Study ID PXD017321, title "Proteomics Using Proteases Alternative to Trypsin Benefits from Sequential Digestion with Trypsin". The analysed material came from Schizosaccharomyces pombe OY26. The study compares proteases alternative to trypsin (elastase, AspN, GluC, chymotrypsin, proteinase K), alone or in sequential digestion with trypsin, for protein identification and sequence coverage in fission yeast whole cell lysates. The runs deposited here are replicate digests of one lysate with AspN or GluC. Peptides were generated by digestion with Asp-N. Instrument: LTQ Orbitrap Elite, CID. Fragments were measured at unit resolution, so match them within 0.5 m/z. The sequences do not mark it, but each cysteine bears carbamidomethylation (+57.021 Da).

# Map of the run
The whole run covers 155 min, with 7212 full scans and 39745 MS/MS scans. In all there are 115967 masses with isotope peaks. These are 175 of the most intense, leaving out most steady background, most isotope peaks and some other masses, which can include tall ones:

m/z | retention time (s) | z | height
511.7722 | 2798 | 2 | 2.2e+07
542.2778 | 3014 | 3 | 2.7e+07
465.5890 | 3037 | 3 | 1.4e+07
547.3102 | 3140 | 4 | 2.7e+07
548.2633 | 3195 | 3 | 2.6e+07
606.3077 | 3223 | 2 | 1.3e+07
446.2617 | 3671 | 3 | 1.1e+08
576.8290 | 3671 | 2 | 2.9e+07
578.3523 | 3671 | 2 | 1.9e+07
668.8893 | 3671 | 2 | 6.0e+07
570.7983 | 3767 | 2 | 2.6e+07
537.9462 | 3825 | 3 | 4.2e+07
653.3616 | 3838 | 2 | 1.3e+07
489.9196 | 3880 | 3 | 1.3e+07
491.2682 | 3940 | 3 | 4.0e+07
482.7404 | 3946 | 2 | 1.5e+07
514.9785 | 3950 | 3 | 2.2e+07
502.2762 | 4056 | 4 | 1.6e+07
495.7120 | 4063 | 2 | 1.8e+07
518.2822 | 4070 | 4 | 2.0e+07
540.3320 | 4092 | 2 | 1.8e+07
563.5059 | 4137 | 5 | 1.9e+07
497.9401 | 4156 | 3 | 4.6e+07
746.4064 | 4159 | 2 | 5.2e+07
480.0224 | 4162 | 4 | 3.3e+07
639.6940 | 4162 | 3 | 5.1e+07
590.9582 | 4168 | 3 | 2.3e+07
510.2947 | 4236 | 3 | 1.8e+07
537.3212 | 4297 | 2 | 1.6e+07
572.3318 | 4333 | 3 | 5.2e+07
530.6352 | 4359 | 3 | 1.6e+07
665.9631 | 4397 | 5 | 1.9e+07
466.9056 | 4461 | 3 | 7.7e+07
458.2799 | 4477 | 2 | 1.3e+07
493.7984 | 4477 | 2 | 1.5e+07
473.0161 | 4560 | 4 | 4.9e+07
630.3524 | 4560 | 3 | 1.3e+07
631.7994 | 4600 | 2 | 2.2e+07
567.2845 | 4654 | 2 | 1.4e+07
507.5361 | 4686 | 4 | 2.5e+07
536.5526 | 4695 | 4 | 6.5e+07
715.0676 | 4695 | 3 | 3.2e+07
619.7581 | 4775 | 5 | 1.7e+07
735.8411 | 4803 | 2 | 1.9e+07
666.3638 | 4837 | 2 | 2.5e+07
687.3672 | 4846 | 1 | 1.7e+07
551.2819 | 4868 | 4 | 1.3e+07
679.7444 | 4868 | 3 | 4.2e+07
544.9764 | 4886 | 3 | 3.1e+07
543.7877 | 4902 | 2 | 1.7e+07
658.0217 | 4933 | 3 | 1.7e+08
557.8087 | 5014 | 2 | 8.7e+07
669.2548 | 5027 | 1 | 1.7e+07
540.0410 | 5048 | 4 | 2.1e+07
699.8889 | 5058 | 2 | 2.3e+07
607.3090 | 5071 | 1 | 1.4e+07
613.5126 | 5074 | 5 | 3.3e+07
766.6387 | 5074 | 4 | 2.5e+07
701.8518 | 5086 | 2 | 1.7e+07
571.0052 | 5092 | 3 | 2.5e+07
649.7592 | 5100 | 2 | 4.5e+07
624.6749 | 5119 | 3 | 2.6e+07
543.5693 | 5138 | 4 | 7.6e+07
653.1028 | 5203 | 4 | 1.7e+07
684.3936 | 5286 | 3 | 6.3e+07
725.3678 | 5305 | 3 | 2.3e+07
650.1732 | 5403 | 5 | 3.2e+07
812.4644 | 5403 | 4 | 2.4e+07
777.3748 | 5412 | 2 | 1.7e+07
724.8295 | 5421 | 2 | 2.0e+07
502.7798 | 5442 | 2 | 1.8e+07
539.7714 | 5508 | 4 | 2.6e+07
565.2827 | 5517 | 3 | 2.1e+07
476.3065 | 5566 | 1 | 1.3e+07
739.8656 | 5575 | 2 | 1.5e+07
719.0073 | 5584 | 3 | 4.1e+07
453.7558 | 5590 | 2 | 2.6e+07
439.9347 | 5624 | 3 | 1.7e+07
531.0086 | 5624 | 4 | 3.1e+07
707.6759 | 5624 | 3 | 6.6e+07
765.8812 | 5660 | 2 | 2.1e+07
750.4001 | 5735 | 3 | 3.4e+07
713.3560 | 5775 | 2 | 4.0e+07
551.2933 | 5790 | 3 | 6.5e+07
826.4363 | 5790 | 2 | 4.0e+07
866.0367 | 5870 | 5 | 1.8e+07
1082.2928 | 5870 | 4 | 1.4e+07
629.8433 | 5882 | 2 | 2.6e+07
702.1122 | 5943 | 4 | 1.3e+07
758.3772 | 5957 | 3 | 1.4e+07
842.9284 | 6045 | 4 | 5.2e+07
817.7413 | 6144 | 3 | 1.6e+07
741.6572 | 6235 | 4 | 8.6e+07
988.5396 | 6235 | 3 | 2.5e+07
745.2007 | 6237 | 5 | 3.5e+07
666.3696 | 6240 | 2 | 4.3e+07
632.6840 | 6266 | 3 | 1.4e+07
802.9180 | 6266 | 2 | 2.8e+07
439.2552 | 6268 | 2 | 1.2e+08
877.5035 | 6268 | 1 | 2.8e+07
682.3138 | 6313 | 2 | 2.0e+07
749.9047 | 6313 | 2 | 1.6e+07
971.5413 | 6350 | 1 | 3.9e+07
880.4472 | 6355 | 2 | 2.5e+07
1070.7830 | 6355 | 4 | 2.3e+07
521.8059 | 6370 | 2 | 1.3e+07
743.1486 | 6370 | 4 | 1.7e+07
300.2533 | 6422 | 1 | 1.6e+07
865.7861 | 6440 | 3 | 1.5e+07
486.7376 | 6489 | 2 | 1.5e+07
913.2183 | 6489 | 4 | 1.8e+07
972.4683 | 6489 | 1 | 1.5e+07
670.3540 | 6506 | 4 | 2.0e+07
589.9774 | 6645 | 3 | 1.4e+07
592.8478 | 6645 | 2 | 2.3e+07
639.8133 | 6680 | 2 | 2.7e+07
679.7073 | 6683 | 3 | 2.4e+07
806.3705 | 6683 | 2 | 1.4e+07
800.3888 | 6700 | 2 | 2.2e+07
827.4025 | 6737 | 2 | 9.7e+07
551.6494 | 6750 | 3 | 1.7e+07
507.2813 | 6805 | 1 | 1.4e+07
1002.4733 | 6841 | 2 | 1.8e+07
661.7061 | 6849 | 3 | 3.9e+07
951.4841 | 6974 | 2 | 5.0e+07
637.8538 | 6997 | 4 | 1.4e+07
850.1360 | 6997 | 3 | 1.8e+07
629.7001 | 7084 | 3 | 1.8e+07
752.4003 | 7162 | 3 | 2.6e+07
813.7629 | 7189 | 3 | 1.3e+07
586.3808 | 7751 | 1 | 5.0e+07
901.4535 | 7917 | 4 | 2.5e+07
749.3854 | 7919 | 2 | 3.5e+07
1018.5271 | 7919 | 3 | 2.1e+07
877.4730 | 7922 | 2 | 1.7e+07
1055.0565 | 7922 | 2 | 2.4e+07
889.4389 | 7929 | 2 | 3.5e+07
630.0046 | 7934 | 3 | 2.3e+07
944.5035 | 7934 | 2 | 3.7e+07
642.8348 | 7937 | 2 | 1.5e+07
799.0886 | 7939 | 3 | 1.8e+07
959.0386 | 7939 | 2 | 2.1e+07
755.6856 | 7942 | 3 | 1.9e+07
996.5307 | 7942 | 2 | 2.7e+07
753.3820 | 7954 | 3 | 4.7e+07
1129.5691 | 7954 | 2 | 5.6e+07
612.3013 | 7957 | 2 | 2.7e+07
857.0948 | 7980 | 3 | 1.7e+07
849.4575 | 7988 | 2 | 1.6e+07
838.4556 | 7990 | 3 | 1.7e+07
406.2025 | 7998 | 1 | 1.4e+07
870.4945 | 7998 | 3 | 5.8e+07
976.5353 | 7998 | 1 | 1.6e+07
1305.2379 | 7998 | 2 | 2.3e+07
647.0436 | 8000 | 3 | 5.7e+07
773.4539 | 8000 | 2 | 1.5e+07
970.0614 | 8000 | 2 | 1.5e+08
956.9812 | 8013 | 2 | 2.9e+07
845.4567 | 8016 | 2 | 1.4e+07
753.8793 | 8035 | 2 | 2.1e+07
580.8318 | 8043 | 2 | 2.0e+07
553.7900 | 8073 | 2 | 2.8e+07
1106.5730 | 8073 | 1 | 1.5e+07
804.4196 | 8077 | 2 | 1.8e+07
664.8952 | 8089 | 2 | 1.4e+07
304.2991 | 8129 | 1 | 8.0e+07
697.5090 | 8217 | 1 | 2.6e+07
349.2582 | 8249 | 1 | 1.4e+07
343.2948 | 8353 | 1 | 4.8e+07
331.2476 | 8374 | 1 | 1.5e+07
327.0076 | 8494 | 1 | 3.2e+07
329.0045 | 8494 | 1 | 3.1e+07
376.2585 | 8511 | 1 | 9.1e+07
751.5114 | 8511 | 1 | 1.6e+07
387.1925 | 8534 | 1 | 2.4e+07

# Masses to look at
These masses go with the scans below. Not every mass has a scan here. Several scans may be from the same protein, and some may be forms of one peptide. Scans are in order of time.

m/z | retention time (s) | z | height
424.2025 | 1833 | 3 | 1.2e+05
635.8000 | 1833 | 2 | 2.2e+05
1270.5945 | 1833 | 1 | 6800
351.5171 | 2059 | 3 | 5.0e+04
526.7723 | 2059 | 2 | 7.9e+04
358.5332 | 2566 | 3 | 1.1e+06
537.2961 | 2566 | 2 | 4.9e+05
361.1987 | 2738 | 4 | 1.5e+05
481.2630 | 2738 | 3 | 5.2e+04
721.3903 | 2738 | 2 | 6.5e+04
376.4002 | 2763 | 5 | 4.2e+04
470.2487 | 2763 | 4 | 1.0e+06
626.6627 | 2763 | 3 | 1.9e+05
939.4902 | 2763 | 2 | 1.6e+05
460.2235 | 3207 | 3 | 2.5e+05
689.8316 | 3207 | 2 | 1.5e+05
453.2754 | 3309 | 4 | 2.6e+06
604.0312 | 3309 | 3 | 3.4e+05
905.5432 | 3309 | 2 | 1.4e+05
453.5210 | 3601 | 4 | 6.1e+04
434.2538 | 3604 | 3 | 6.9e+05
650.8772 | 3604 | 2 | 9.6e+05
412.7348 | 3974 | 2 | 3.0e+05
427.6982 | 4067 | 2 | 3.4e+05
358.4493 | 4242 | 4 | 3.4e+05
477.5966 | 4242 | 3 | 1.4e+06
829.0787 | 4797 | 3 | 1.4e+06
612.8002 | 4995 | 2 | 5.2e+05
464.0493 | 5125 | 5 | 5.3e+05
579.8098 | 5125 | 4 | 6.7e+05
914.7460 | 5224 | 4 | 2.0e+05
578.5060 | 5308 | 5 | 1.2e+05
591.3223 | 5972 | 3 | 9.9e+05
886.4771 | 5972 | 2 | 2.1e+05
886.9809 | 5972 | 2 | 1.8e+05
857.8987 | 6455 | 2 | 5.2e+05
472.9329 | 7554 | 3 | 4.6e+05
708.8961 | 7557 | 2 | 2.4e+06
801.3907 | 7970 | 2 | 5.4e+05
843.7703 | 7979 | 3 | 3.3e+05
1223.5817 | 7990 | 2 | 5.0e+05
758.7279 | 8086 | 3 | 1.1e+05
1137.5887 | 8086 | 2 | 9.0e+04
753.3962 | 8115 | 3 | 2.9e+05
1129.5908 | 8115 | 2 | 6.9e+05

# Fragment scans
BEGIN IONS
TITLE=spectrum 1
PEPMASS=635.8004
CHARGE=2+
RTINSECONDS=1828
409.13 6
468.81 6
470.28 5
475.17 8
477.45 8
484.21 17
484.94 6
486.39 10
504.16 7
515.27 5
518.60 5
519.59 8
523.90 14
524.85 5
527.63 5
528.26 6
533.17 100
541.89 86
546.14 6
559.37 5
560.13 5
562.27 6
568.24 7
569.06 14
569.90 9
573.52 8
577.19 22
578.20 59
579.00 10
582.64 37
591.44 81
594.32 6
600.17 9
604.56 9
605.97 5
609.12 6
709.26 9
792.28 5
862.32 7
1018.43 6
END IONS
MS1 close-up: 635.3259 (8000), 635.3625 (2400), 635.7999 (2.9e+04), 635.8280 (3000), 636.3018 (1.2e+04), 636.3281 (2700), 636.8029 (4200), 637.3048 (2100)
Assigned peaks: 562.27 y6+; 862.32 y8+ +HY; 1018.43 y9+ +R; 578.20 y10++ +H; 409.13 b3+ +DHR; 546.14 b4+ +H; 709.26 b5+ +Y; 541.89 b9++; 591.44 b10++ +V; 528.26 b4-H2O+; 792.28 b6-H2O+
Candidates:
- DHRHYTGSQVA | near certain

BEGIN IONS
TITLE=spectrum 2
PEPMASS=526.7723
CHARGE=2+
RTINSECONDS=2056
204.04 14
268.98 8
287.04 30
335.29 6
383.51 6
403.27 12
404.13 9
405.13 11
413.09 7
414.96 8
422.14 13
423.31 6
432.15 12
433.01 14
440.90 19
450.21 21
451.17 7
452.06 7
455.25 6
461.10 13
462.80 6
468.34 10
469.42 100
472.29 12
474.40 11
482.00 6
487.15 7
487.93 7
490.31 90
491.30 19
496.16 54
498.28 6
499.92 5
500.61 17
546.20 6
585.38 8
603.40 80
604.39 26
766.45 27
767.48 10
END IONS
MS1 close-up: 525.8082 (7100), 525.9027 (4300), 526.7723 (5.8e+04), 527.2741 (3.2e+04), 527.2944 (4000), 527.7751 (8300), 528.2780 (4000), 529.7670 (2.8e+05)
Assigned peaks: 204.04 y2+ +GK; 403.27 y4+ +AK; 490.31 y5+ +S; 603.40 y6+ +I; 766.45 y7+ +Y; 440.90 y8++ +N; 469.42 y9++ +G; 287.04 b3+ +DGN; 450.21 b4+ +Y; 472.29 y5-H2O+; 585.38 y6-H2O+; 432.15 b4-H2O+; 546.20 b5-NH3+; 422.14 a4+; 451.17 b4+ isotope; 491.30 y5+ isotope; 604.39 y6+ isotope; 767.48 y7+ isotope
Candidates:
- DGNYISAKGK | near certain

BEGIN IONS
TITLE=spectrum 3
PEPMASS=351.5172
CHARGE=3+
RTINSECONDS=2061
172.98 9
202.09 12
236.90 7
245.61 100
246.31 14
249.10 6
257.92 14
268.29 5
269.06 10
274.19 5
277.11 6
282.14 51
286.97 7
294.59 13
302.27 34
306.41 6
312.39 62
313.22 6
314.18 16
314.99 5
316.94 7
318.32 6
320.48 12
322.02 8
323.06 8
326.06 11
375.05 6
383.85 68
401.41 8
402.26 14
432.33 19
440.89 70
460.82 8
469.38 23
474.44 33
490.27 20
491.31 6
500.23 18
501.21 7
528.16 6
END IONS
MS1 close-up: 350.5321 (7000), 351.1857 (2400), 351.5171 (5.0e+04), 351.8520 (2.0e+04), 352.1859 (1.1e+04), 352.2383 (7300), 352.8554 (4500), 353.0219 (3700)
Same neutral mass as scan 2, in a different charge state and at about the same time. Recurring here: that scan's b3+, y5+, y8++ and y9++.
Assigned peaks: 490.27 y5+; 245.61 y5++; 302.27 y6++ +I; 383.85 y7++ +Y; 440.89 y8++ +N; 469.38 y9++ +G; 172.98 b2+ +DG; 286.97 b3+ +N; 282.14 b5++ +YI; 326.06 b6++ +S; 314.18 y3-H2O+; 269.06 b3-H2O+; 202.09 y6+++ or y4++; 491.31 y5+ isotope
Candidates:
- DGNYISAKGK | near certain

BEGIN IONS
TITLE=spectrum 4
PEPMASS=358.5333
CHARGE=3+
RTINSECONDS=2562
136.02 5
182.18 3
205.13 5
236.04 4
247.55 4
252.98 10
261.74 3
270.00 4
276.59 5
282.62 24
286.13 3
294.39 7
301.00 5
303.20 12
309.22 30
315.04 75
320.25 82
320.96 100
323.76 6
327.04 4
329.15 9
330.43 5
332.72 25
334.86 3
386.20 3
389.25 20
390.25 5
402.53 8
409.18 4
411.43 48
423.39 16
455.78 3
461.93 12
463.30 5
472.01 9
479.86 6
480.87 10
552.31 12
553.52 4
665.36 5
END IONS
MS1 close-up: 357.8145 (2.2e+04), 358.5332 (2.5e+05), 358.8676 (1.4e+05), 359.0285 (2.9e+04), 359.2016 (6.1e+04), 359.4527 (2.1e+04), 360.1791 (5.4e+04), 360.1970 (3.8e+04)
Assigned peaks: 389.25 y3+ +TRL; 552.31 y4+ +Y; 276.59 y4++; 665.36 y5+ +L; 411.43 y6++ +R; 479.86 y7++ +H; 320.25 y7+++; 252.98 b2+ +DH; 409.18 b3+ +R; 205.13 b3++; 261.74 b4++ +L; 472.01 b7++ +YTR; 315.04 b7+++; 136.02 imm(Y); 390.25 y3+ isotope
Candidates:
- DHRLYTRL | near certain

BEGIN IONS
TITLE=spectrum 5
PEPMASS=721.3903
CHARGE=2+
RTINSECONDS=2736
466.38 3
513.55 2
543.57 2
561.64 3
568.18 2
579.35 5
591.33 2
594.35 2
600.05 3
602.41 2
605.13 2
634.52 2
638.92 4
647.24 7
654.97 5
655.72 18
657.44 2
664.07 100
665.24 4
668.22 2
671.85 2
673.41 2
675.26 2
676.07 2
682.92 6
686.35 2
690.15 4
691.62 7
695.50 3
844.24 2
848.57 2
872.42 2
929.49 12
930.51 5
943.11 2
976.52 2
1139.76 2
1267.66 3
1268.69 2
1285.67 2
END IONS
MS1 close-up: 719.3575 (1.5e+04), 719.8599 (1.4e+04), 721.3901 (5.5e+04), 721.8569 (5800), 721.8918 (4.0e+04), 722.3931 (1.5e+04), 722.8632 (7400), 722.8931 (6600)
Assigned peaks: 466.38 y3+ +YQR; 594.35 y4+ +K; 929.49 y7+ +GFM; 600.05 y9++ +LR; 664.07 y10++ +K; 848.57 b7+; 976.52 b8+ +K; 1267.66 b10+ +YQ; 655.72 y10-NH3++; 930.51 y7+ isotope; 1268.69 b10+ isotope
Candidates:
- DKLRGFMKYQR | near certain

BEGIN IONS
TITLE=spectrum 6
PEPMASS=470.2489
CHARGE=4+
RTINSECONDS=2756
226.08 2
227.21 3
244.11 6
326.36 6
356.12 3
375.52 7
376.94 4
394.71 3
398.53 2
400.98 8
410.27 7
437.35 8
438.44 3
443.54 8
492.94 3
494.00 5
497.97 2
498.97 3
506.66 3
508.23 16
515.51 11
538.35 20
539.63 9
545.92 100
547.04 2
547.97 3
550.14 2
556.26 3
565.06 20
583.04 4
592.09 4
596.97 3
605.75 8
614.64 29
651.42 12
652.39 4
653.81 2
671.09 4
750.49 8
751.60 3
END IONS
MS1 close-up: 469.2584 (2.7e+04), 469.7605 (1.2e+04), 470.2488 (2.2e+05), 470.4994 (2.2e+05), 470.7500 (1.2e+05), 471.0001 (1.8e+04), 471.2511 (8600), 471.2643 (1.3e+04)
Assigned peaks: 538.35 y4+; 651.42 y5+ +I; 750.49 y6+ +V; 494.00 y8++ +HV; 508.23 y13+++; 545.92 y14+++ +L; 244.11 b2+ +DQ; 515.51 b9++; 565.06 b10++ +V; 614.64 b11++ +V; 671.09 b12++ +I; 652.39 y5+ isotope; 751.60 y6+ isotope
Candidates:
- DQLNRAGHHVVIYERA | near certain

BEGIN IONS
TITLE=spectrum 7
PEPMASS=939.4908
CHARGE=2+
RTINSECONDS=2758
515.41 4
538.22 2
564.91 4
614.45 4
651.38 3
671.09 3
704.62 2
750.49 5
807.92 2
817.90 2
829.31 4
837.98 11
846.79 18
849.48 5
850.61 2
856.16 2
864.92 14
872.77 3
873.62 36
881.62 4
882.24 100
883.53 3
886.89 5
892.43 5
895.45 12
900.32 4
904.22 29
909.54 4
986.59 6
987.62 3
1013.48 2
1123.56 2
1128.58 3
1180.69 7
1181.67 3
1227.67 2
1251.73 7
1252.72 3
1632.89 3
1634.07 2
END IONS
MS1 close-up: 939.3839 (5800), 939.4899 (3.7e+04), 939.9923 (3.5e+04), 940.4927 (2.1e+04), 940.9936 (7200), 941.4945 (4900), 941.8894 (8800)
Same neutral mass as scan 6, in a different charge state and at about the same time. The peaks in common include that scan's y4+, y5+ and y6+.
Assigned peaks: 538.22 y4+; 651.38 y5+ +I; 750.49 y6+ +V; 849.48 y7+ +V; 986.59 y8+ +H; 1123.56 y9+ +H; 1180.69 y10+ +G; 1251.73 y11+ +A; 704.62 y12++ +R; 882.24 y15++ +QLN; 892.43 b8+; 1128.58 b10+ +HV; 1227.67 b11+ +V; 1632.89 b14+ +IYE; 895.45 b15++ +R; 850.61 y7+ isotope; 987.62 y8+ isotope; 1181.67 y10+ isotope; 1252.72 y11+ isotope; 1634.07 b14+ isotope
Candidates:
- DQLNRAGHHVVIYERA | near certain

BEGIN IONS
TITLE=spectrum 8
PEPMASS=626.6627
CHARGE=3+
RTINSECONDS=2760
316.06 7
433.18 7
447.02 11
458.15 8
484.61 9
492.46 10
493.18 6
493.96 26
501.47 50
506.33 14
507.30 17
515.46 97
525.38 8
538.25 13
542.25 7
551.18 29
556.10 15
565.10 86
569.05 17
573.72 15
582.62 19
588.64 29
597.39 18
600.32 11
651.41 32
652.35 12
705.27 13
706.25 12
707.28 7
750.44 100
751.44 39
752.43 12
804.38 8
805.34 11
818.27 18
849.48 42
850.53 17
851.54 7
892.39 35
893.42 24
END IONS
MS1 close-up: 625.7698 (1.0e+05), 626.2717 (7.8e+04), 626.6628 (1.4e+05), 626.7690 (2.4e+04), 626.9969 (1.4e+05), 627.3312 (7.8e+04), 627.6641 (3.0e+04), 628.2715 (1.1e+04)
Same neutral mass as scan 6, in a different charge state and at about the same time. The peaks in common include that scan's b9++, b10++, y4+, y5+, y6+ and y8++.
Assigned peaks: 538.25 y4+; 651.41 y5+ +I; 750.44 y6+ +V; 849.48 y7+ +V; 493.96 y8++ +H; 818.27 y14++; 588.64 y15+++ +Q; 892.39 b8+; 447.02 b8++; 515.46 b9++ +H; 565.10 b10++ +V; 506.33 b9-H2O++; 652.35 y5+ isotope; 751.44 y6+ isotope; 850.53 y7+ isotope; 893.42 b8+ isotope
Candidates:
- DQLNRAGHHVVIYERA | very likely

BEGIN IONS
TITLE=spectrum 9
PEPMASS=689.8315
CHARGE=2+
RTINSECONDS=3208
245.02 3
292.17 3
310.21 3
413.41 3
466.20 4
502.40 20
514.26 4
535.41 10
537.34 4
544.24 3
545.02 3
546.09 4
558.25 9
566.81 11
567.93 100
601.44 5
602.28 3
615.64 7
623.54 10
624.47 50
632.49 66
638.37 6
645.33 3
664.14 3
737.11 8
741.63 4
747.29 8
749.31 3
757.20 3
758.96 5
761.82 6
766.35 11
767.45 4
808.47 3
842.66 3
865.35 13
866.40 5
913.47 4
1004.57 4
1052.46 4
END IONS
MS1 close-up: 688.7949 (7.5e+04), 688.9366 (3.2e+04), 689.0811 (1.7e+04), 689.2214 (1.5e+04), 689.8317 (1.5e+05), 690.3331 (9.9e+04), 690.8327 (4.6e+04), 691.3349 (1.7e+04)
Assigned peaks: 310.21 y2+ +CM; 466.20 y3+ +R; 537.34 y4+ +A; 638.37 y5+ +T; 766.35 y6+ +Q; 865.35 y7+ +V; 567.93 y9++ +LR; 632.49 y10++ +E; 245.02 b2+ +DE; 514.26 b4+ +LR; 913.47 b8+; 535.41 b9++ +R; 292.17 y2-H2O+; 749.31 y6-NH3+; 1004.57 y8-NH3+; 502.40 y8-H2O++; 623.54 y10-H2O++; 1052.46 b9-NH3+; 767.45 y6+ isotope; 866.40 y7+ isotope
Candidates:
- DELRVQTARCM | near certain

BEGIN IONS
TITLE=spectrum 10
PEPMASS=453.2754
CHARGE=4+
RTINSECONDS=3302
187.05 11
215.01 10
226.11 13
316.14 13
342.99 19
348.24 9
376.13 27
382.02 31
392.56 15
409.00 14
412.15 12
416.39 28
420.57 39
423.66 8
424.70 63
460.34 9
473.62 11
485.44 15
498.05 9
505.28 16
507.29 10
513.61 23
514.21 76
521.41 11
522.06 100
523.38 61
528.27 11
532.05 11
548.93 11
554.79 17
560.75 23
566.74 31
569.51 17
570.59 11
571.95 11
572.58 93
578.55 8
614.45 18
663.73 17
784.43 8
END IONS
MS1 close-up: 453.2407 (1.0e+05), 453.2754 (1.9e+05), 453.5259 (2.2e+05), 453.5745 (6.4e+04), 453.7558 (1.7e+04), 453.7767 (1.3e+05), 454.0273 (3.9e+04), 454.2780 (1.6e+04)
Assigned peaks: 460.34 y4+; 514.21 y9++; 578.55 y10++ +E; 663.73 y12++ +VA; 523.38 y14+++ +LK; 784.43 b7+; 498.05 b9++ +PI; 554.79 b10++ +N; 226.11 b2-H2O+; 485.44 b4+ or y13+++
Candidates:
- DKLKVAEPINNKSKLL | near certain

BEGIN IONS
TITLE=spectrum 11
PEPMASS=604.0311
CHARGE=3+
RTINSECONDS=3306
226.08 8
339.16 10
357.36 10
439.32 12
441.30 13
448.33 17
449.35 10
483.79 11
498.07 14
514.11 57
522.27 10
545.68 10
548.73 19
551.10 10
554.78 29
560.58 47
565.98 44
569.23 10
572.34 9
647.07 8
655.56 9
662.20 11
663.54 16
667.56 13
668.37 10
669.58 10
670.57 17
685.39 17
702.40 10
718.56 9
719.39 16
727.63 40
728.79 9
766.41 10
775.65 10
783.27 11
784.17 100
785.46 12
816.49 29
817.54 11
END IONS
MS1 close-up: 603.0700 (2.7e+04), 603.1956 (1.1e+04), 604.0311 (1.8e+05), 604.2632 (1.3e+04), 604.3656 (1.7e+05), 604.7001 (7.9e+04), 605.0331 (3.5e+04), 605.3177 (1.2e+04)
The same neutral mass as scan 10, at another charge and at about the same time. Recurring here: scan 10's b9++, b10++, y9++ and y12++.
Assigned peaks: 702.40 y6+; 816.49 y7+ +N; 514.11 y9++ +PI; 663.54 y12++ +VAE; 727.63 y13++ +K; 784.17 y14++ +L; 565.98 y15+++ +K; 357.36 b3+ +DKL; 655.56 b6+ +KVA; 441.30 b8++ +EP; 498.07 b9++ +I; 554.78 b10++ +N; 719.39 b13++ +NKS; 560.58 b15+++ +KL; 685.39 y6-NH3+; 226.08 b2-H2O+; 339.16 b3-H2O+; 766.41 b7-H2O+; 817.54 y7+ isotope
Candidates:
- DKLKVAEPINNKSKLL | near certain

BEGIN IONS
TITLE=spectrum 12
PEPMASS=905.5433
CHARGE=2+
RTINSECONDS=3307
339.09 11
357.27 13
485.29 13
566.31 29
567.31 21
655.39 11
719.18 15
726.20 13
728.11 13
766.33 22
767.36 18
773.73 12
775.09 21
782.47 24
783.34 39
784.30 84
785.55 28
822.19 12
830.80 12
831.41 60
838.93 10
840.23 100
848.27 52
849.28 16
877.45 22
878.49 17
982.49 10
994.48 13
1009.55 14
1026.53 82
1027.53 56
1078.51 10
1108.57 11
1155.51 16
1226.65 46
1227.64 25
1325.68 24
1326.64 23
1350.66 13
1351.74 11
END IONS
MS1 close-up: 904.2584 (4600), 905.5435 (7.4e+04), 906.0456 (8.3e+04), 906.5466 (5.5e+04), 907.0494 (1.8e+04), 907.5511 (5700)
Assigned peaks: 1026.53 y9+; 1155.51 y10+ +E; 1226.65 y11+ +A; 1325.68 y12+ +V; 848.27 y15++ +KLK; 357.27 b3+ +DKL; 485.29 b4+ +K; 655.39 b6+ +VA; 784.30 b7+ +E; 994.48 b9+ +PI; 1108.57 b10+ +N; 1350.66 b12+ +NK; 783.34 b14++ +SK; 840.23 b15++ +L; 1009.55 y9-NH3+; 838.93 y15-H2O++; 339.09 b3-H2O+; 566.31 b5-H2O+; 766.33 b7-H2O+; 1027.53 y9+ isotope; 1227.64 y11+ isotope; 1326.64 y12+ isotope; 1351.74 b12+ isotope
Candidates:
- DKLKVAEPINNKSKLL | near certain

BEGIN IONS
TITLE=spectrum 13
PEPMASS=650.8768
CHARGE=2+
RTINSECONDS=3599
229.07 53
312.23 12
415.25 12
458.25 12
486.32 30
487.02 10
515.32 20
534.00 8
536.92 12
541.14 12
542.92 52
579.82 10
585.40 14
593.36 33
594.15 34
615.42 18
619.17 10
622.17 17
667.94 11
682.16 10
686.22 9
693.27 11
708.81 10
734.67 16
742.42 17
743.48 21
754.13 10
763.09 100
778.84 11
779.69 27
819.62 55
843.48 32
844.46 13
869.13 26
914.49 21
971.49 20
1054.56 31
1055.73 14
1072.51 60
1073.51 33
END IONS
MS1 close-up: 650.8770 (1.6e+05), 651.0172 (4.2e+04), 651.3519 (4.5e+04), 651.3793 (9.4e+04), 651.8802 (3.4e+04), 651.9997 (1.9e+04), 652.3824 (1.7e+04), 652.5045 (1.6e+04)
Assigned peaks: 229.07 y2+ +PL; 515.32 y5+ +KSA; 742.42 y7+ +VK; 843.48 y8+ +T; 971.49 y10+ +GA; 486.32 y10++; 542.92 y11++ +L; 593.36 y12++ +T; 458.25 b5+; 1072.51 b11+; 536.92 b11++; 585.40 b12++ +P; 312.23 b3-H2O+; 541.14 b6-H2O+; 1054.56 b11-H2O+; 914.49 y9+ or b9+; 844.46 y8+ isotope; 1055.73 b11-H2O+ isotope; 1073.51 b11+ isotope
Candidates:
- DTLGATVKKSAPL | near certain

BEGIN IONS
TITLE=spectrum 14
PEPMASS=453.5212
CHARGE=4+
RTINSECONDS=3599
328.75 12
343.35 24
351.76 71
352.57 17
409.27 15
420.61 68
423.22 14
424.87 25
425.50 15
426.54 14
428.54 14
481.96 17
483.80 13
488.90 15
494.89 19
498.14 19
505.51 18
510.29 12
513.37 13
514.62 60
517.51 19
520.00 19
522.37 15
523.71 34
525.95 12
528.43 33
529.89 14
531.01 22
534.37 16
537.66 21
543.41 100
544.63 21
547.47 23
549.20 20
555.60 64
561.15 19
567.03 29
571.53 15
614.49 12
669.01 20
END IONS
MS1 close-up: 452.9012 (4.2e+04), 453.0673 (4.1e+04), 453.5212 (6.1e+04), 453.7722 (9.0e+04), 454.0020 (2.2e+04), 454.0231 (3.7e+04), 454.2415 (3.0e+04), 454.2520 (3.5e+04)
Against scan 10, this peptide measures about 0.98 Da heavier. Recurring here: scan 10's b9++, y9++ and y14+++.
Assigned peaks: 351.76 y6++; 514.62 y9++ +PIN(+0.98); 614.49 y11++ +AE; 523.71 y14+++ +LKV; 498.14 b9++; 555.60 b10++ +N(+0.98)
Candidates:
- DKLKVAEPIN(+0.98)NKSKLL | toss-up
- DKLKVAEPINN(+0.98)KSKLL | long shot
The peaks do not settle the modification site.

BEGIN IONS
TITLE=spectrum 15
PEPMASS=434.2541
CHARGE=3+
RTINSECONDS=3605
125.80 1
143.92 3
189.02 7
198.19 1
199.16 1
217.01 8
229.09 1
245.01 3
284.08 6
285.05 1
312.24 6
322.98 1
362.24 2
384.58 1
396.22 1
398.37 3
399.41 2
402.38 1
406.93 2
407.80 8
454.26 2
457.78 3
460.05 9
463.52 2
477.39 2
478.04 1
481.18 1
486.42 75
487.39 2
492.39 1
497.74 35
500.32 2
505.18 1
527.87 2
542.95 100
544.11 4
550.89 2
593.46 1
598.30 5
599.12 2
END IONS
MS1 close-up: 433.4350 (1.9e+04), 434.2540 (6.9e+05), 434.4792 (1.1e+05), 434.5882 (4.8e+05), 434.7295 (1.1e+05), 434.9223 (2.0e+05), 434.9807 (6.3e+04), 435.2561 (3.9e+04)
Assigned peaks: 486.42 y10++; 542.95 y11++ +L; 217.01 b2+ +DT; 312.24 b3-H2O+; 189.02 a2+
Candidates:
- DTLGATVKKSAPL | very likely

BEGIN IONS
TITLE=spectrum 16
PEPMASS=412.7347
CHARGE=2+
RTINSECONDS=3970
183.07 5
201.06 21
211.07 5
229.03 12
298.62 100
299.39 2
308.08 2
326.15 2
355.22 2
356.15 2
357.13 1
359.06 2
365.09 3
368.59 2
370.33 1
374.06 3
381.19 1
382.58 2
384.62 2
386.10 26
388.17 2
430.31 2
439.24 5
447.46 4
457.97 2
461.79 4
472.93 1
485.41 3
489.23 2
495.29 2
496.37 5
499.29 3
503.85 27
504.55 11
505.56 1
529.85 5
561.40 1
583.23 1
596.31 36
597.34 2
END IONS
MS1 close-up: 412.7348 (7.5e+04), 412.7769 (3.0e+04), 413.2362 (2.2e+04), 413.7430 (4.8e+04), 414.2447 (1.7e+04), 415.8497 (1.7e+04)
Assigned peaks: 386.10 y3+ +PNR; 499.29 y4+ +I; 596.31 y5+ +P; 298.62 y5++; 229.03 b2+ +DL; 326.15 b3+ +P; 439.24 b4+ +I; 211.07 b2-H2O+; 201.06 a2+; 597.34 y5+ isotope
Candidates:
- DLPIPNR | very likely

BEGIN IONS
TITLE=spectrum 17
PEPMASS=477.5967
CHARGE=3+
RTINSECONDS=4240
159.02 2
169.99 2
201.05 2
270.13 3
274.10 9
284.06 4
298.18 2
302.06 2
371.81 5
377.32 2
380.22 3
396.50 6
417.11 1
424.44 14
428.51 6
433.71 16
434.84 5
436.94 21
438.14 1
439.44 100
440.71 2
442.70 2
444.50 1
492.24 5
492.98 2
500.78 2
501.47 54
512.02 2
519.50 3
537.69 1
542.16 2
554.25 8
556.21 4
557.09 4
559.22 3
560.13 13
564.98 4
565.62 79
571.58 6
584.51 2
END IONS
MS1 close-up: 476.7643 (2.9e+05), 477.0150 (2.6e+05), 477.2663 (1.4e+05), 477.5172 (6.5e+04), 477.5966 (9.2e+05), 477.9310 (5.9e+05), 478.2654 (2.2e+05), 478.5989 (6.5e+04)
Assigned peaks: 436.94 y7++; 501.47 y8++ +E; 565.62 y9++ +K; 439.44 y10+++ +W; 302.06 b2+ +DW; 559.22 b4+ +KE; 284.06 b2-H2O+; 274.10 a2+
Candidates:
- DWKELSVRLRE | very likely

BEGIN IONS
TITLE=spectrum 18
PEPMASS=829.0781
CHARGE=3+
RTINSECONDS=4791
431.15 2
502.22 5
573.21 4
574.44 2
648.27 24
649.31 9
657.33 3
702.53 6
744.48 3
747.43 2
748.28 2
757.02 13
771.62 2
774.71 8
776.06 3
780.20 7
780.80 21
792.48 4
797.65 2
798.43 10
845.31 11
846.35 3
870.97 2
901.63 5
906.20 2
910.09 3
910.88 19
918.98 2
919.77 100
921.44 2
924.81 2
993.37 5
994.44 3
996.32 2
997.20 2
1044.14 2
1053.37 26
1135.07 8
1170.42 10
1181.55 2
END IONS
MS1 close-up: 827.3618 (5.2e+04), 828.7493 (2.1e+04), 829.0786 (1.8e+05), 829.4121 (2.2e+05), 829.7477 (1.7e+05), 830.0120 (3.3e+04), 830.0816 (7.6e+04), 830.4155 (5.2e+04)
Assigned peaks: 648.27 y7+; 747.43 y8+ +V; 657.33 b6+; 744.48 b7+ +S; 845.31 b8+ +T; 776.06 b14++; 919.77 b17++ +TSV; 1053.37 b20++ +PGI; 757.02 b21+++ +Y; 1170.42 b22++ +A; 780.80 b22+++; 1044.14 b20-H2O++; 798.43 b23-H2O+++ or b23-NH3+++; 910.88 b17-NH3++ or b17-H2O++; 649.31 y7+ isotope; 846.35 b8+ isotope
Candidates:
- DARSNISTPTKSYETSVPGIYAAG | very likely

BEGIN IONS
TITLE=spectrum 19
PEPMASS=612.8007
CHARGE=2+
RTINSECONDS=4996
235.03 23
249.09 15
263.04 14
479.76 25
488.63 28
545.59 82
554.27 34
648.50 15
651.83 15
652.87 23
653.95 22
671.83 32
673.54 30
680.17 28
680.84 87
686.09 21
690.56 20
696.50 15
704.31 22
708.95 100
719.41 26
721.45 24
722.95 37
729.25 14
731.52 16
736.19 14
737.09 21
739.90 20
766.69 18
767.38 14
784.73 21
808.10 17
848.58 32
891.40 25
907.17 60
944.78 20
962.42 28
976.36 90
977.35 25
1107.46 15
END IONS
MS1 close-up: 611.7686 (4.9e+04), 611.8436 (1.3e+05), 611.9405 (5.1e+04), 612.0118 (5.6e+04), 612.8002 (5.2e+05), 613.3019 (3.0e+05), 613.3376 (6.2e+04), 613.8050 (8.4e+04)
Assigned peaks: 249.09 y2+ +MV; 891.40 y8+; 962.42 y9+ +A; 263.04 b2+ +DF; 976.36 b9+; 488.63 b9++; 1107.46 b10+ +M; 554.27 b10++; 729.25 b7-NH3+; 235.03 a2+; 977.35 b9+ isotope
Candidates:
- DFAGKINTEMV | very likely

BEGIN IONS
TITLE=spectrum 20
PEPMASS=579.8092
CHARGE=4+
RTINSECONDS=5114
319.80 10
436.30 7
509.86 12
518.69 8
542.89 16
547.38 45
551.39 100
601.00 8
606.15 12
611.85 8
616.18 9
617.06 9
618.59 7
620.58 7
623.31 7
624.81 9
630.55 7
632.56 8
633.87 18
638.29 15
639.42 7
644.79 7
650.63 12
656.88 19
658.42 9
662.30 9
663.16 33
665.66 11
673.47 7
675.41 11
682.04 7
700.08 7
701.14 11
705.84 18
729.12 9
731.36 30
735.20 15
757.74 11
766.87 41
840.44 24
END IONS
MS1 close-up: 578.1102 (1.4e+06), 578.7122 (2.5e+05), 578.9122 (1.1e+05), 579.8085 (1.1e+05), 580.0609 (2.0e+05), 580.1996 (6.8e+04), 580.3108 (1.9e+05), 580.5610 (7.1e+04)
Assigned peaks: 675.41 y6+; 601.00 y10++; 665.66 y11++ +E; 731.36 y12++ +M; 766.87 y13++ +A; 840.44 y14++ +F; 606.15 y15+++ +H; 663.16 y17+++ +GI; 638.29 b6+; 319.80 b6++; 632.56 b11++; 658.42 y6-NH3+; 623.31 b11-H2O++; 639.42 b6+ isotope
Candidates:
- DSKGIHFAMEFLHKNTKSLL | near certain

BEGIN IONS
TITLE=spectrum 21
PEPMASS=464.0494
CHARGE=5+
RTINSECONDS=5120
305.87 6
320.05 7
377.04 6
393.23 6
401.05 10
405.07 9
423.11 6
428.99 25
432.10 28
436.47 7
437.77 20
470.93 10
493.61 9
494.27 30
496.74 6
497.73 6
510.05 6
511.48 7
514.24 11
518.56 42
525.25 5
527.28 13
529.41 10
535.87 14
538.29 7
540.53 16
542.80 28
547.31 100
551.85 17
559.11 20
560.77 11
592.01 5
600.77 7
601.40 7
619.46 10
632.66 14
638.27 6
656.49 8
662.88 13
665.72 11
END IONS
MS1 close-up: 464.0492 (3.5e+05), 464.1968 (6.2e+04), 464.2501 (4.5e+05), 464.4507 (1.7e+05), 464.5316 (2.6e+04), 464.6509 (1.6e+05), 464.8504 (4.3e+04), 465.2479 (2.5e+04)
Same neutral mass as scan 20, in a different charge state and at about the same time. The peaks in common include scan 20's b6+, b11++ and y11++.
Assigned peaks: 470.93 y8++; 665.72 y11++ +EFL; 638.27 b6+; 428.99 b8++ +FA; 494.27 b9++ +M; 559.11 b10++ +E; 632.66 b11++ +F
Candidates:
- DSKGIHFAMEFLHKNTKSLL | very likely

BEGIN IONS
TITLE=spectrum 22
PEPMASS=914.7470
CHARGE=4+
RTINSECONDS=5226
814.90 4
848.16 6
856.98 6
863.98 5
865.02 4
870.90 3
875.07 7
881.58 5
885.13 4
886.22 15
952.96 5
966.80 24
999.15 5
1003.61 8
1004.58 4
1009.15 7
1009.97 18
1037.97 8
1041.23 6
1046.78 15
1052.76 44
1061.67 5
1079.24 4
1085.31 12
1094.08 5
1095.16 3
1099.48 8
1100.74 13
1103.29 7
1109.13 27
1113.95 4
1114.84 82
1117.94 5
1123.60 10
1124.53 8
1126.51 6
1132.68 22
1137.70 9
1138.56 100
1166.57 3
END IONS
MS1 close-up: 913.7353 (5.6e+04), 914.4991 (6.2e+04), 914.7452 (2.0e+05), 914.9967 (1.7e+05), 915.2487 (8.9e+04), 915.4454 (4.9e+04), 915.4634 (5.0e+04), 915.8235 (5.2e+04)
Assigned peaks: 1009.97 b17++
Candidates:
- DKAWEEGWIVPRPPAERTGRRVAIIGSGPAGLAAA as its M+1 isotope | very likely

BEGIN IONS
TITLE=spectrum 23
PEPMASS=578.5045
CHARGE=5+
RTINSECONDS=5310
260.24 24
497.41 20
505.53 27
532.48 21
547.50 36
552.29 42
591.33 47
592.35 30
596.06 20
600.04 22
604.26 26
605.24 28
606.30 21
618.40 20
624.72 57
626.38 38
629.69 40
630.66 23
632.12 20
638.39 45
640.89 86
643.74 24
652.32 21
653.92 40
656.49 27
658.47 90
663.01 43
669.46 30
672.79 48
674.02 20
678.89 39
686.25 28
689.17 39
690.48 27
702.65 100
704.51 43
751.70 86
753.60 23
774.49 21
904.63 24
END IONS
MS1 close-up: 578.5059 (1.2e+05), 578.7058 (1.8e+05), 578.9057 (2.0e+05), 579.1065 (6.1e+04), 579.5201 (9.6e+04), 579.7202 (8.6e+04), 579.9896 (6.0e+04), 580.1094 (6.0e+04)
Assigned peaks: 260.24 y2+ +LK; 591.33 y5+ +DSE; 704.51 y6+ +L; 904.63 y8+ +SL; 638.39 b6+; 689.17 b12++
Candidates:
- DSKGIHFAMEFLHKNTKSLLDSELK | very likely

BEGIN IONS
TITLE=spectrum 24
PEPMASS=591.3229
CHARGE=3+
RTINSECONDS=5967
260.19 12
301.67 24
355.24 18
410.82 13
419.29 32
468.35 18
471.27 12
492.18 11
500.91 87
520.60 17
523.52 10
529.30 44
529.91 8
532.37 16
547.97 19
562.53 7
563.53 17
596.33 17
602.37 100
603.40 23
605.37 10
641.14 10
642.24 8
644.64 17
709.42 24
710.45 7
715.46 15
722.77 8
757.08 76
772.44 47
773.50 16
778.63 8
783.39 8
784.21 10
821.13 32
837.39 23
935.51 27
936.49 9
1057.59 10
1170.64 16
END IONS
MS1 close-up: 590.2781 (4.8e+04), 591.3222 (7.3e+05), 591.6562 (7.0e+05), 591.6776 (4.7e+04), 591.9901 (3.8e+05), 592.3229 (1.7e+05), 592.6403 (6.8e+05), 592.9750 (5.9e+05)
Assigned peaks: 260.19 y2+ +KL; 602.37 y5+ +PNM; 301.67 y5++; 715.46 y6+ +I; 772.44 y7+ +G; 935.51 y8+ +Y; 468.35 y8++; 532.37 y9++ +Q; 596.33 b6+; 709.42 b7+ +L; 355.24 b7++; 837.39 b8+ +Q; 419.29 b8++; 500.91 b9++ +Y; 1057.59 b10+ +G; 529.30 b10++; 1170.64 b11+ +I; 757.08 b14++ +PNM; 821.13 b15++ +K; 547.97 b15+++; 603.40 y5+ isotope; 710.45 b7+ isotope; 773.50 y7+ isotope; 936.49 y8+ isotope
Candidates:
- DRPGGLLQYGIPNMKL | near certain

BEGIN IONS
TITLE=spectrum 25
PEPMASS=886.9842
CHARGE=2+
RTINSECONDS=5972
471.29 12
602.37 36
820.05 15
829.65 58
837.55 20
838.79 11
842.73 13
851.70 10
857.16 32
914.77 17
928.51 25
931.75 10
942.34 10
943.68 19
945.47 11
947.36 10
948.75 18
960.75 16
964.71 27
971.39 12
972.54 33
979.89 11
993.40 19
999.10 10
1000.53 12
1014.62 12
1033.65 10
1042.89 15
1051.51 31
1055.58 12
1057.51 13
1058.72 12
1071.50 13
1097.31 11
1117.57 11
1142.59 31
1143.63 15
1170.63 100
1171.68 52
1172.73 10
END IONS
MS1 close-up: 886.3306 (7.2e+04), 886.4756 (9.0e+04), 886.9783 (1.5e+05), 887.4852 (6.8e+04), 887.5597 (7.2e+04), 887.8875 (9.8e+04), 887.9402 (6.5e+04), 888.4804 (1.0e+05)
Assigned peaks: 602.37 y5+; 837.55 b8+; 1000.53 b9+ +Y; 1057.51 b10+ +G; 1170.63 b11+ +I; 1171.68 b11+ isotope
Candidates:
- DRPGGLLQYGIPNMKL as its M+1 isotope | likely

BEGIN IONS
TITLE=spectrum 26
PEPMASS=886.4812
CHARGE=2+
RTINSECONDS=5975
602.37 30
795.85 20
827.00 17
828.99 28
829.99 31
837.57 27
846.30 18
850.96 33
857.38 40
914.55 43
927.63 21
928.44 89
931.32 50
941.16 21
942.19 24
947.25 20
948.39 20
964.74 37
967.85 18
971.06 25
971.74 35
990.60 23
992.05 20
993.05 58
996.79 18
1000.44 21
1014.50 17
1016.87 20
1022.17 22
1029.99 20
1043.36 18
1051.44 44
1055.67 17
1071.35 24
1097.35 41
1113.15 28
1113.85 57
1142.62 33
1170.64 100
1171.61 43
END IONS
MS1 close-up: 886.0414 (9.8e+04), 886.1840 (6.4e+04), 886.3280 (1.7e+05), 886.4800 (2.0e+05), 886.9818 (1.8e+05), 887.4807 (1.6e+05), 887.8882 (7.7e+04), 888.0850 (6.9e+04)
The same neutral mass as scan 24, in a different charge state and at about the same time. The peaks in common include that scan's b8+, b11+ and y5+.
Assigned peaks: 602.37 y5+; 828.99 y15++; 837.57 b8+; 1000.44 b9+ +Y; 1170.64 b11+ +GI; 1171.61 b11+ isotope
Candidates:
- DRPGGLLQYGIPNMKL | very likely

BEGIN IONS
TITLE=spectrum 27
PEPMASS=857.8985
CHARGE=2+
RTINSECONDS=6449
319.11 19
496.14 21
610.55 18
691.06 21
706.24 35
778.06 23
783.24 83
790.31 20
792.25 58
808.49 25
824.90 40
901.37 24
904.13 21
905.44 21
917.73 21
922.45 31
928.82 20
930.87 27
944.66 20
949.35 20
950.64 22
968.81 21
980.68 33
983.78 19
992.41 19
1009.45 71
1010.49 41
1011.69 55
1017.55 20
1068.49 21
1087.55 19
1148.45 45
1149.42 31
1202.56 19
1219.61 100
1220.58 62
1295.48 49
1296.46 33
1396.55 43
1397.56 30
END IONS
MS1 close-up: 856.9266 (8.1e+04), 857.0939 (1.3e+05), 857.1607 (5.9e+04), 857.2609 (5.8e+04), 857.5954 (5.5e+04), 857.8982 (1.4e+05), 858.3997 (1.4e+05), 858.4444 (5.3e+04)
Assigned peaks: 319.11 y2+ +WN; 808.49 y6+; 922.45 y7+ +N; 1009.45 y8+ +S; 1219.61 y10+ +PI; 610.55 y10++; 496.14 b4+; 706.24 b6+ +PI; 1148.45 b10+; 1295.48 b11+ +F; 1396.55 b12+ +T; 790.31 y6-H2O+; 905.44 y7-NH3+; 992.41 y8-NH3+; 1202.56 y10-NH3+; 1010.49 y8+ isotope; 1149.42 b10+ isotope; 1220.58 y10+ isotope; 1296.46 b11+ isotope; 1397.56 b12+ isotope
Candidates:
- DYGCPISNKIFTWN | near certain

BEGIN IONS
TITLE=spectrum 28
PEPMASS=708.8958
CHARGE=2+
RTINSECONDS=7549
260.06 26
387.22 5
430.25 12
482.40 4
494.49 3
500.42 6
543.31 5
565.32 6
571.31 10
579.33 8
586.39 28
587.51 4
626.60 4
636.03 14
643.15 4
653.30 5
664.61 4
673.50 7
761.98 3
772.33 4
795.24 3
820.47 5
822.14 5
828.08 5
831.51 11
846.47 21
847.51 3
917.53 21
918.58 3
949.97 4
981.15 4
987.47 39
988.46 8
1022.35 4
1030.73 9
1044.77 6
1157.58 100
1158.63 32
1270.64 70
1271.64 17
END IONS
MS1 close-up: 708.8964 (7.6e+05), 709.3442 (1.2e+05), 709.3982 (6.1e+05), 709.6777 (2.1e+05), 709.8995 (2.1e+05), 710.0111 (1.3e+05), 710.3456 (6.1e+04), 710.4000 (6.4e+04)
Assigned peaks: 260.06 y2+ +IQ; 430.25 y4+ +GL; 586.39 y5+ +R; 846.47 y7+ +FL; 917.53 y8+ +A; 1030.73 y9+ +I; 387.22 b4+; 500.42 b5+ +I; 571.31 b6+ +A; 831.51 b8+ +FL; 987.47 b9+ +R; 1044.77 b10+ +G; 1157.58 b11+ +L; 579.33 b11++; 1270.64 b12+ +I; 636.03 b12++; 482.40 b5-H2O+; 543.31 a6+; 587.51 y5+ isotope; 847.51 y7+ isotope; 918.58 y8+ isotope; 988.46 b9+ isotope; 1158.63 b11+ isotope; 1271.64 b12+ isotope
Candidates:
- DAAEIAFLRGLIQ | near certain

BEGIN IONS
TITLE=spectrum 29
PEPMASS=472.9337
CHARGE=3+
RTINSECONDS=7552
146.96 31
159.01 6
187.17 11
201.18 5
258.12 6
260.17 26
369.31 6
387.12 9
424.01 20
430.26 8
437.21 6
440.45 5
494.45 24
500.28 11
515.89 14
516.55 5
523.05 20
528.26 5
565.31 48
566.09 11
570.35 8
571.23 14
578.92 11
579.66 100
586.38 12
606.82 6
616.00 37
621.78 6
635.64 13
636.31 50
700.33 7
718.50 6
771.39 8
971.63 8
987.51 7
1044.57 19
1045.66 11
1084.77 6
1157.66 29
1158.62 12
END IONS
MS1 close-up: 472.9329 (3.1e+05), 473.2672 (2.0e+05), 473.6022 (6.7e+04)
Same neutral mass as scan 28, in a different charge state and at about the same time. Recurring here: scan 28's b9+, b10+, b11+, b11++, b12++, y2+, y4+ and y5+.
Assigned peaks: 146.96 y1+ +Q; 260.17 y2+ +I; 430.26 y4+ +GL; 586.38 y5+ +R; 424.01 y7++ +FL; 515.89 y9++ +IA; 616.00 y11++ +AE; 187.17 b2+ +DA; 258.12 b3+ +A; 387.12 b4+ +E; 500.28 b5+ +I; 571.23 b6+ +A; 718.50 b7+ +F; 987.51 b9+ +LR; 494.45 b9++; 1044.57 b10+ +G; 523.05 b10++; 1157.66 b11+ +L; 579.66 b11++; 636.31 b12++ +I; 606.82 y11-H2O++; 700.33 b7-H2O+; 570.35 b11-H2O++; 159.01 a2+; 1045.66 b10+ isotope; 1158.62 b11+ isotope
Candidates:
- DAAEIAFLRGLIQ | near certain

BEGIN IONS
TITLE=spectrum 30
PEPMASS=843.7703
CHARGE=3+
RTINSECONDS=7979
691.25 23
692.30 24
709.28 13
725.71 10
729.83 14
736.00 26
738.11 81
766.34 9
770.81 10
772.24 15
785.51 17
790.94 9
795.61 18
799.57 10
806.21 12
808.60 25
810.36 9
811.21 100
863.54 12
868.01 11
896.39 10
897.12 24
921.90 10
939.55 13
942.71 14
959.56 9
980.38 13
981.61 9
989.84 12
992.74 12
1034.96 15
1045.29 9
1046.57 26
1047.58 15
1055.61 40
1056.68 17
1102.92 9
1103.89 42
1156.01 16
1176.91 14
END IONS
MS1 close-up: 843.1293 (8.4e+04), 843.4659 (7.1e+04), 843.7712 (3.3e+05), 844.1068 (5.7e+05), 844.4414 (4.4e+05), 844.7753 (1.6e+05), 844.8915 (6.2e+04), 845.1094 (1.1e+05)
Assigned peaks: 691.25 y6+; 863.54 y8+ +TA; 709.28 y13++; 738.11 y14++ +G; 868.01 y16++ +FL; 896.39 y17++ +G; 795.61 b8+; 1055.61 b10+ +FL; 1045.29 y20++ or y10-NH3+; 1056.68 b10+ isotope
Candidates:
- DLVILALGFLGPEEQATAGMNVDR | very likely

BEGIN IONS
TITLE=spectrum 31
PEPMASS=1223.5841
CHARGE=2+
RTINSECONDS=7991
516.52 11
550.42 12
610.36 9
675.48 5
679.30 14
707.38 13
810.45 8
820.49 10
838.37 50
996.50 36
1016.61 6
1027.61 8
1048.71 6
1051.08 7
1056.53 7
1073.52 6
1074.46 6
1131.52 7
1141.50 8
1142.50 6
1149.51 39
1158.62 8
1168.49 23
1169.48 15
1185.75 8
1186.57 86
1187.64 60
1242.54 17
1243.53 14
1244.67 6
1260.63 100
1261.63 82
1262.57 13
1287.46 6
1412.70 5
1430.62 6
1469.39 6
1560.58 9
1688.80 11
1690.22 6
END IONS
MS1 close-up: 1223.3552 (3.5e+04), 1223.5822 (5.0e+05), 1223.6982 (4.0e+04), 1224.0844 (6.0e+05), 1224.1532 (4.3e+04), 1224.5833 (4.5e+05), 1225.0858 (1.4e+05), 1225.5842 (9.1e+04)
Assigned peaks: 1260.63 y11+; 1430.62 y13+ +GI; 1688.80 y15+ +EE; 1016.61 b9+; 1073.52 b10+ +G; 1186.57 b11+ +I; 1242.54 y11-H2O+; 1412.70 y13-H2O+; 1056.53 b10-NH3+; 1168.49 b11-H2O+; 1158.62 a11+; 1169.48 b11-H2O+ isotope; 1187.64 b11+ isotope; 1243.53 y11-H2O+ isotope; 1261.63 y11+ isotope
Candidates:
- DEAEVTLEEGIPSVVECEIINT | toss-up

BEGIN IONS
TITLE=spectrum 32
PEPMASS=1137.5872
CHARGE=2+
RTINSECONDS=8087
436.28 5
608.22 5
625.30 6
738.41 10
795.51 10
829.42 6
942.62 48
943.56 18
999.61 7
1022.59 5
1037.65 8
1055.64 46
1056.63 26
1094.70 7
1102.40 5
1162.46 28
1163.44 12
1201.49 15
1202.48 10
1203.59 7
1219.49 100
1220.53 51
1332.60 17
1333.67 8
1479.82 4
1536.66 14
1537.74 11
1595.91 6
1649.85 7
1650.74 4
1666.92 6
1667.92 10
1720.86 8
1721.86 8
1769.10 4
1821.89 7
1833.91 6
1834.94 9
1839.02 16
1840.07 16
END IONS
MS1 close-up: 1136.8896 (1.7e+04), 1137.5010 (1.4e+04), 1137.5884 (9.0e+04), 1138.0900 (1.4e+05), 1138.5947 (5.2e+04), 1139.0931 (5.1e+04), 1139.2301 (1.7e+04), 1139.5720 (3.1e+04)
Against scan 30, the neutral mass is about 255.13 Da lighter. Shared peaks include that scan's b8+ and b10+. Shifted by that mass: scan 30's y6+ to 436.28 (y4+ here), y8+ to 608.22 (y6+ here).
Assigned peaks: 436.28 y4+; 608.22 y6+ +TA; 1162.46 y11+; 1219.49 y12+ +G; 1332.60 y13+ +L; 1479.82 y14+ +F; 1536.66 y15+ +G; 1720.86 y17+ +AL; 1833.91 y18+ +L; 625.30 b6+; 738.41 b7+ +L; 795.51 b8+ +G; 942.62 b9+ +F; 1055.64 b10+ +L; 1595.91 b15+; 1666.92 b16+ +A; 1839.02 b18+ +TA; 1201.49 y12-H2O+; 1037.65 b10-H2O+; 1094.70 b11-H2O+; 1821.89 b18-NH3+; 943.56 b9+ isotope; 1056.63 b10+ isotope; 1163.44 y11+ isotope; 1220.53 y12+ isotope; 1333.67 y13+ isotope; 1537.74 y15+ isotope; 1721.86 y17+ isotope; 1840.07 b18+ isotope
Candidates:
- DLVILALGFLGPEEQATAGM(+15.99)NV | near certain

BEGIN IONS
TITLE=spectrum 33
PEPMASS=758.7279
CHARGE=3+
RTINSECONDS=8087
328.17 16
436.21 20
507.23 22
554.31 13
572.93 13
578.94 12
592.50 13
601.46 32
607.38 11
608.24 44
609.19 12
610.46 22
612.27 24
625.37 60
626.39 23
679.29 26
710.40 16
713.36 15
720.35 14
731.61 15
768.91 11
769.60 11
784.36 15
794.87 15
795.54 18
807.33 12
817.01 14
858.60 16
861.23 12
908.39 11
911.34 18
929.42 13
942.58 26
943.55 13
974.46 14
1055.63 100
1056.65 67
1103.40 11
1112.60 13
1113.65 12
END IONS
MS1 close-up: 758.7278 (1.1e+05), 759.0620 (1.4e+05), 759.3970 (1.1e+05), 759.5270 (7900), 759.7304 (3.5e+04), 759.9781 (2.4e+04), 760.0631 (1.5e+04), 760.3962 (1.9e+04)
The same neutral mass as scan 32, at another charge and at about the same time. The peaks in common include that scan's b6+, b8+, b9+, b10+, y4+ and y6+.
Assigned peaks: 436.21 y4+; 507.23 y5+ +A; 608.24 y6+ +T; 679.29 y7+ +A; 807.33 y8+ +Q; 328.17 b3+ +DLV; 554.31 b5+ +IL; 625.37 b6+ +A; 795.54 b8+ +LG; 942.58 b9+ +F; 1055.63 b10+ +L; 1112.60 b11+ +G; 607.38 b6-H2O+; 609.19 y6+ isotope; 626.39 b6+ isotope; 943.55 b9+ isotope; 1056.65 b10+ isotope; 1113.65 b11+ isotope
Candidates:
- DLVILALGFLGPEEQATAGM(+15.99)NV | near certain

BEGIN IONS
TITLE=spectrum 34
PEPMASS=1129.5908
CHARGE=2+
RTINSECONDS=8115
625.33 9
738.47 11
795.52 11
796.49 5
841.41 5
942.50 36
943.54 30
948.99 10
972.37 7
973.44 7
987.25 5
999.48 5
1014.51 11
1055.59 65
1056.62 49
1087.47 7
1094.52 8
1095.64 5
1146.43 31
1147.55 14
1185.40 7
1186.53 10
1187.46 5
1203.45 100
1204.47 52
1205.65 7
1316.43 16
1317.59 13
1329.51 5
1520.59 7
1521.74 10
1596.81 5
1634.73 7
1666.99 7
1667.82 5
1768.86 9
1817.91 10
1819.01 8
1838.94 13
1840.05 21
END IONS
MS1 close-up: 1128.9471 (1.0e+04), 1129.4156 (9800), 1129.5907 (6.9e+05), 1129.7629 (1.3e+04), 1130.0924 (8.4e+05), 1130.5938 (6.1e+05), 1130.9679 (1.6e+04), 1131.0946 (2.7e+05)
Against scan 32, the neutral mass is about 15.99 Da lighter. The peaks in common include that scan's b6+, b7+, b8+, b9+, b10+, b16+ and b18+. Moved by the same mass: that scan's y11+ to 1146.43, y12+ to 1203.45, y13+ to 1316.43, y15+ to 1520.59, y18+ to 1817.91.
Assigned peaks: 1146.43 y11+; 1203.45 y12+ +G; 1316.43 y13+ +L; 1520.59 y15+ +GF; 1817.91 y18+ +LAL; 625.33 b6+; 738.47 b7+ +L; 795.52 b8+ +G; 942.50 b9+ +F; 1055.59 b10+ +L; 1666.99 b16+; 1838.94 b18+ +TA; 1185.40 y12-H2O+; 1186.53 y12-NH3+; 1094.52 b11-H2O+; 796.49 b8+ isotope; 1056.62 b10+ isotope; 1147.55 y11+ isotope; 1187.46 y12-NH3+ isotope; 1204.47 y12+ isotope; 1317.59 y13+ isotope; 1667.82 b16+ isotope; 1819.01 y18+ isotope
Candidates:
- DLVILALGFLGPEEQATAGMNV | very likely

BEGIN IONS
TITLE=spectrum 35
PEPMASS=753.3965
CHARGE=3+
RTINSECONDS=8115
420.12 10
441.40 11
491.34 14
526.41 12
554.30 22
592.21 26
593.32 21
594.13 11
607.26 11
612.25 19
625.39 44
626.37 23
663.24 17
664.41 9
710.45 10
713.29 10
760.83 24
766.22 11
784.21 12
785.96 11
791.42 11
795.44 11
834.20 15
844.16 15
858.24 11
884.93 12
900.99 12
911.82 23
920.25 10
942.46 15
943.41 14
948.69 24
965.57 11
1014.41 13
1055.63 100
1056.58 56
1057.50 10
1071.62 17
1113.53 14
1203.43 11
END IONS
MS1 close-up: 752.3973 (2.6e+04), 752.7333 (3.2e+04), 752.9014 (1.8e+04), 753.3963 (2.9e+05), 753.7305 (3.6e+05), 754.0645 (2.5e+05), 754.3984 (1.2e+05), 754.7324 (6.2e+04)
The same neutral mass as scan 34, in a different charge state and at about the same time. Shared peaks include scan 34's b6+, b8+, b9+, b10+ and y12+.
Assigned peaks: 420.12 y4+; 592.21 y6+ +TA; 663.24 y7+ +A; 791.42 y8+ +Q; 1203.43 y12+; 554.30 b5+; 625.39 b6+ +A; 795.44 b8+ +LG; 942.46 b9+ +F; 1055.63 b10+ +L; 834.20 b16++; 884.93 b17++ +T; 948.69 b19++ +AG; 607.26 b6-H2O+; 710.45 a7+; 920.25 y9+ or b18++; 626.37 b6+ isotope; 664.41 y7+ isotope; 1056.58 b10+ isotope
Candidates:
- DLVILALGFLGPEEQATAGMNV | near certain

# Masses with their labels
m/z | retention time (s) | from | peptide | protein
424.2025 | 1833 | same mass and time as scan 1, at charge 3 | DHRHYTGSQVA | glt1
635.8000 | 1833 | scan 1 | DHRHYTGSQVA | glt1
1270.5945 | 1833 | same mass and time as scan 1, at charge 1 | DHRHYTGSQVA | glt1
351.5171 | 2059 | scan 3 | DGNYISAKGK | glt1
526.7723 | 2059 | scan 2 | DGNYISAKGK | glt1
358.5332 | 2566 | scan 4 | DHRLYTRL | glt1
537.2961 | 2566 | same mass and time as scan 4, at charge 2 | DHRLYTRL | glt1
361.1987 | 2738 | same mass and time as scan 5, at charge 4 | DKLRGFMKYQR | glt1
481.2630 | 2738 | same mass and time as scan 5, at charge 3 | DKLRGFMKYQR | glt1
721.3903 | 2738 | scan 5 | DKLRGFMKYQR | glt1
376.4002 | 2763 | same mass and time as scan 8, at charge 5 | DQLNRAGHHVVIYERA | glt1
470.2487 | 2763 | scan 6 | DQLNRAGHHVVIYERA | glt1
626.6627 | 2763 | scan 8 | DQLNRAGHHVVIYERA | glt1
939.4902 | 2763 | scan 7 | DQLNRAGHHVVIYERA | glt1
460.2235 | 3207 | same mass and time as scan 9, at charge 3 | DELRVQTARCM | glt1
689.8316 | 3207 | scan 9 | DELRVQTARCM | glt1
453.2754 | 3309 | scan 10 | DKLKVAEPINNKSKLL | glt1
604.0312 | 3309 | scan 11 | DKLKVAEPINNKSKLL | glt1
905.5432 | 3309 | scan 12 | DKLKVAEPINNKSKLL | glt1
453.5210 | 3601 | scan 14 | DKLKVAEPIN(+0.98)NKSKLL (uncertain) | glt1, if the peptide is right
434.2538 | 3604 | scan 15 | DTLGATVKKSAPL | glt1
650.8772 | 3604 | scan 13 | DTLGATVKKSAPL | glt1
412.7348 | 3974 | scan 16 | DLPIPNR | glt1
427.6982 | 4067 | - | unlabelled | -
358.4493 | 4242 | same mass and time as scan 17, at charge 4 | DWKELSVRLRE | glt1
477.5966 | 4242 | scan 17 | DWKELSVRLRE | glt1
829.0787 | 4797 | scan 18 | DARSNISTPTKSYETSVPGIYAAG | glt1
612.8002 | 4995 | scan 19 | DFAGKINTEMV | glt1
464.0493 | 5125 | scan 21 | DSKGIHFAMEFLHKNTKSLL | glt1
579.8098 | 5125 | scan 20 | DSKGIHFAMEFLHKNTKSLL | glt1
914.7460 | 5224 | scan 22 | DKAWEEGWIVPRPPAERTGRRVAIIGSGPAGLAAA as its M+1 isotope | glt1
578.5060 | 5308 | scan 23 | DSKGIHFAMEFLHKNTKSLLDSELK | glt1
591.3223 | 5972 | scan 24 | DRPGGLLQYGIPNMKL | glt1
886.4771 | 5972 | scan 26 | DRPGGLLQYGIPNMKL | glt1
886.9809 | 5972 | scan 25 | DRPGGLLQYGIPNMKL as its M+1 isotope (uncertain) | glt1, if the peptide is right
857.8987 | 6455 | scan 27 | DYGCPISNKIFTWN | glt1
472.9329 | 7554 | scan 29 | DAAEIAFLRGLIQ | glt1
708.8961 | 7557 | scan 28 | DAAEIAFLRGLIQ | glt1
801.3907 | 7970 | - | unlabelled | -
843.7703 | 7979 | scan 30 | DLVILALGFLGPEEQATAGMNVDR | glt1
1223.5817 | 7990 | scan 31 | DEAEVTLEEGIPSVVECEIINT (uncertain) | glt1, if the peptide is right
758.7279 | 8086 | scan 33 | DLVILALGFLGPEEQATAGM(+15.99)NV | glt1
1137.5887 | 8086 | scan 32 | DLVILALGFLGPEEQATAGM(+15.99)NV | glt1
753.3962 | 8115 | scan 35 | DLVILALGFLGPEEQATAGMNV | glt1
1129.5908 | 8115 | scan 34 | DLVILALGFLGPEEQATAGMNV | glt1

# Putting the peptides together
- Scans 1, 2, 3, 4, 5, 6, 7, 8, 9, 10, 11, 12, 13, 15, 16, 17, 18, 19, 20, 21, 22, 23, 24, 26, 27, 28, 29, 30, 32, 33, 34 and 35: 20 peptides of Glutamate synthase [NADH] (glt1, Q9C102). These scans cover residues 1256-1271, 1296-1303, 1492-1502, 1509-1532, 1599-1622, 1636-1657, 1667-1680, 1737-1803, 1857-1898 and 2018-2065 of its 2111 residues. Scans 14, 25 and 31 may belong here too.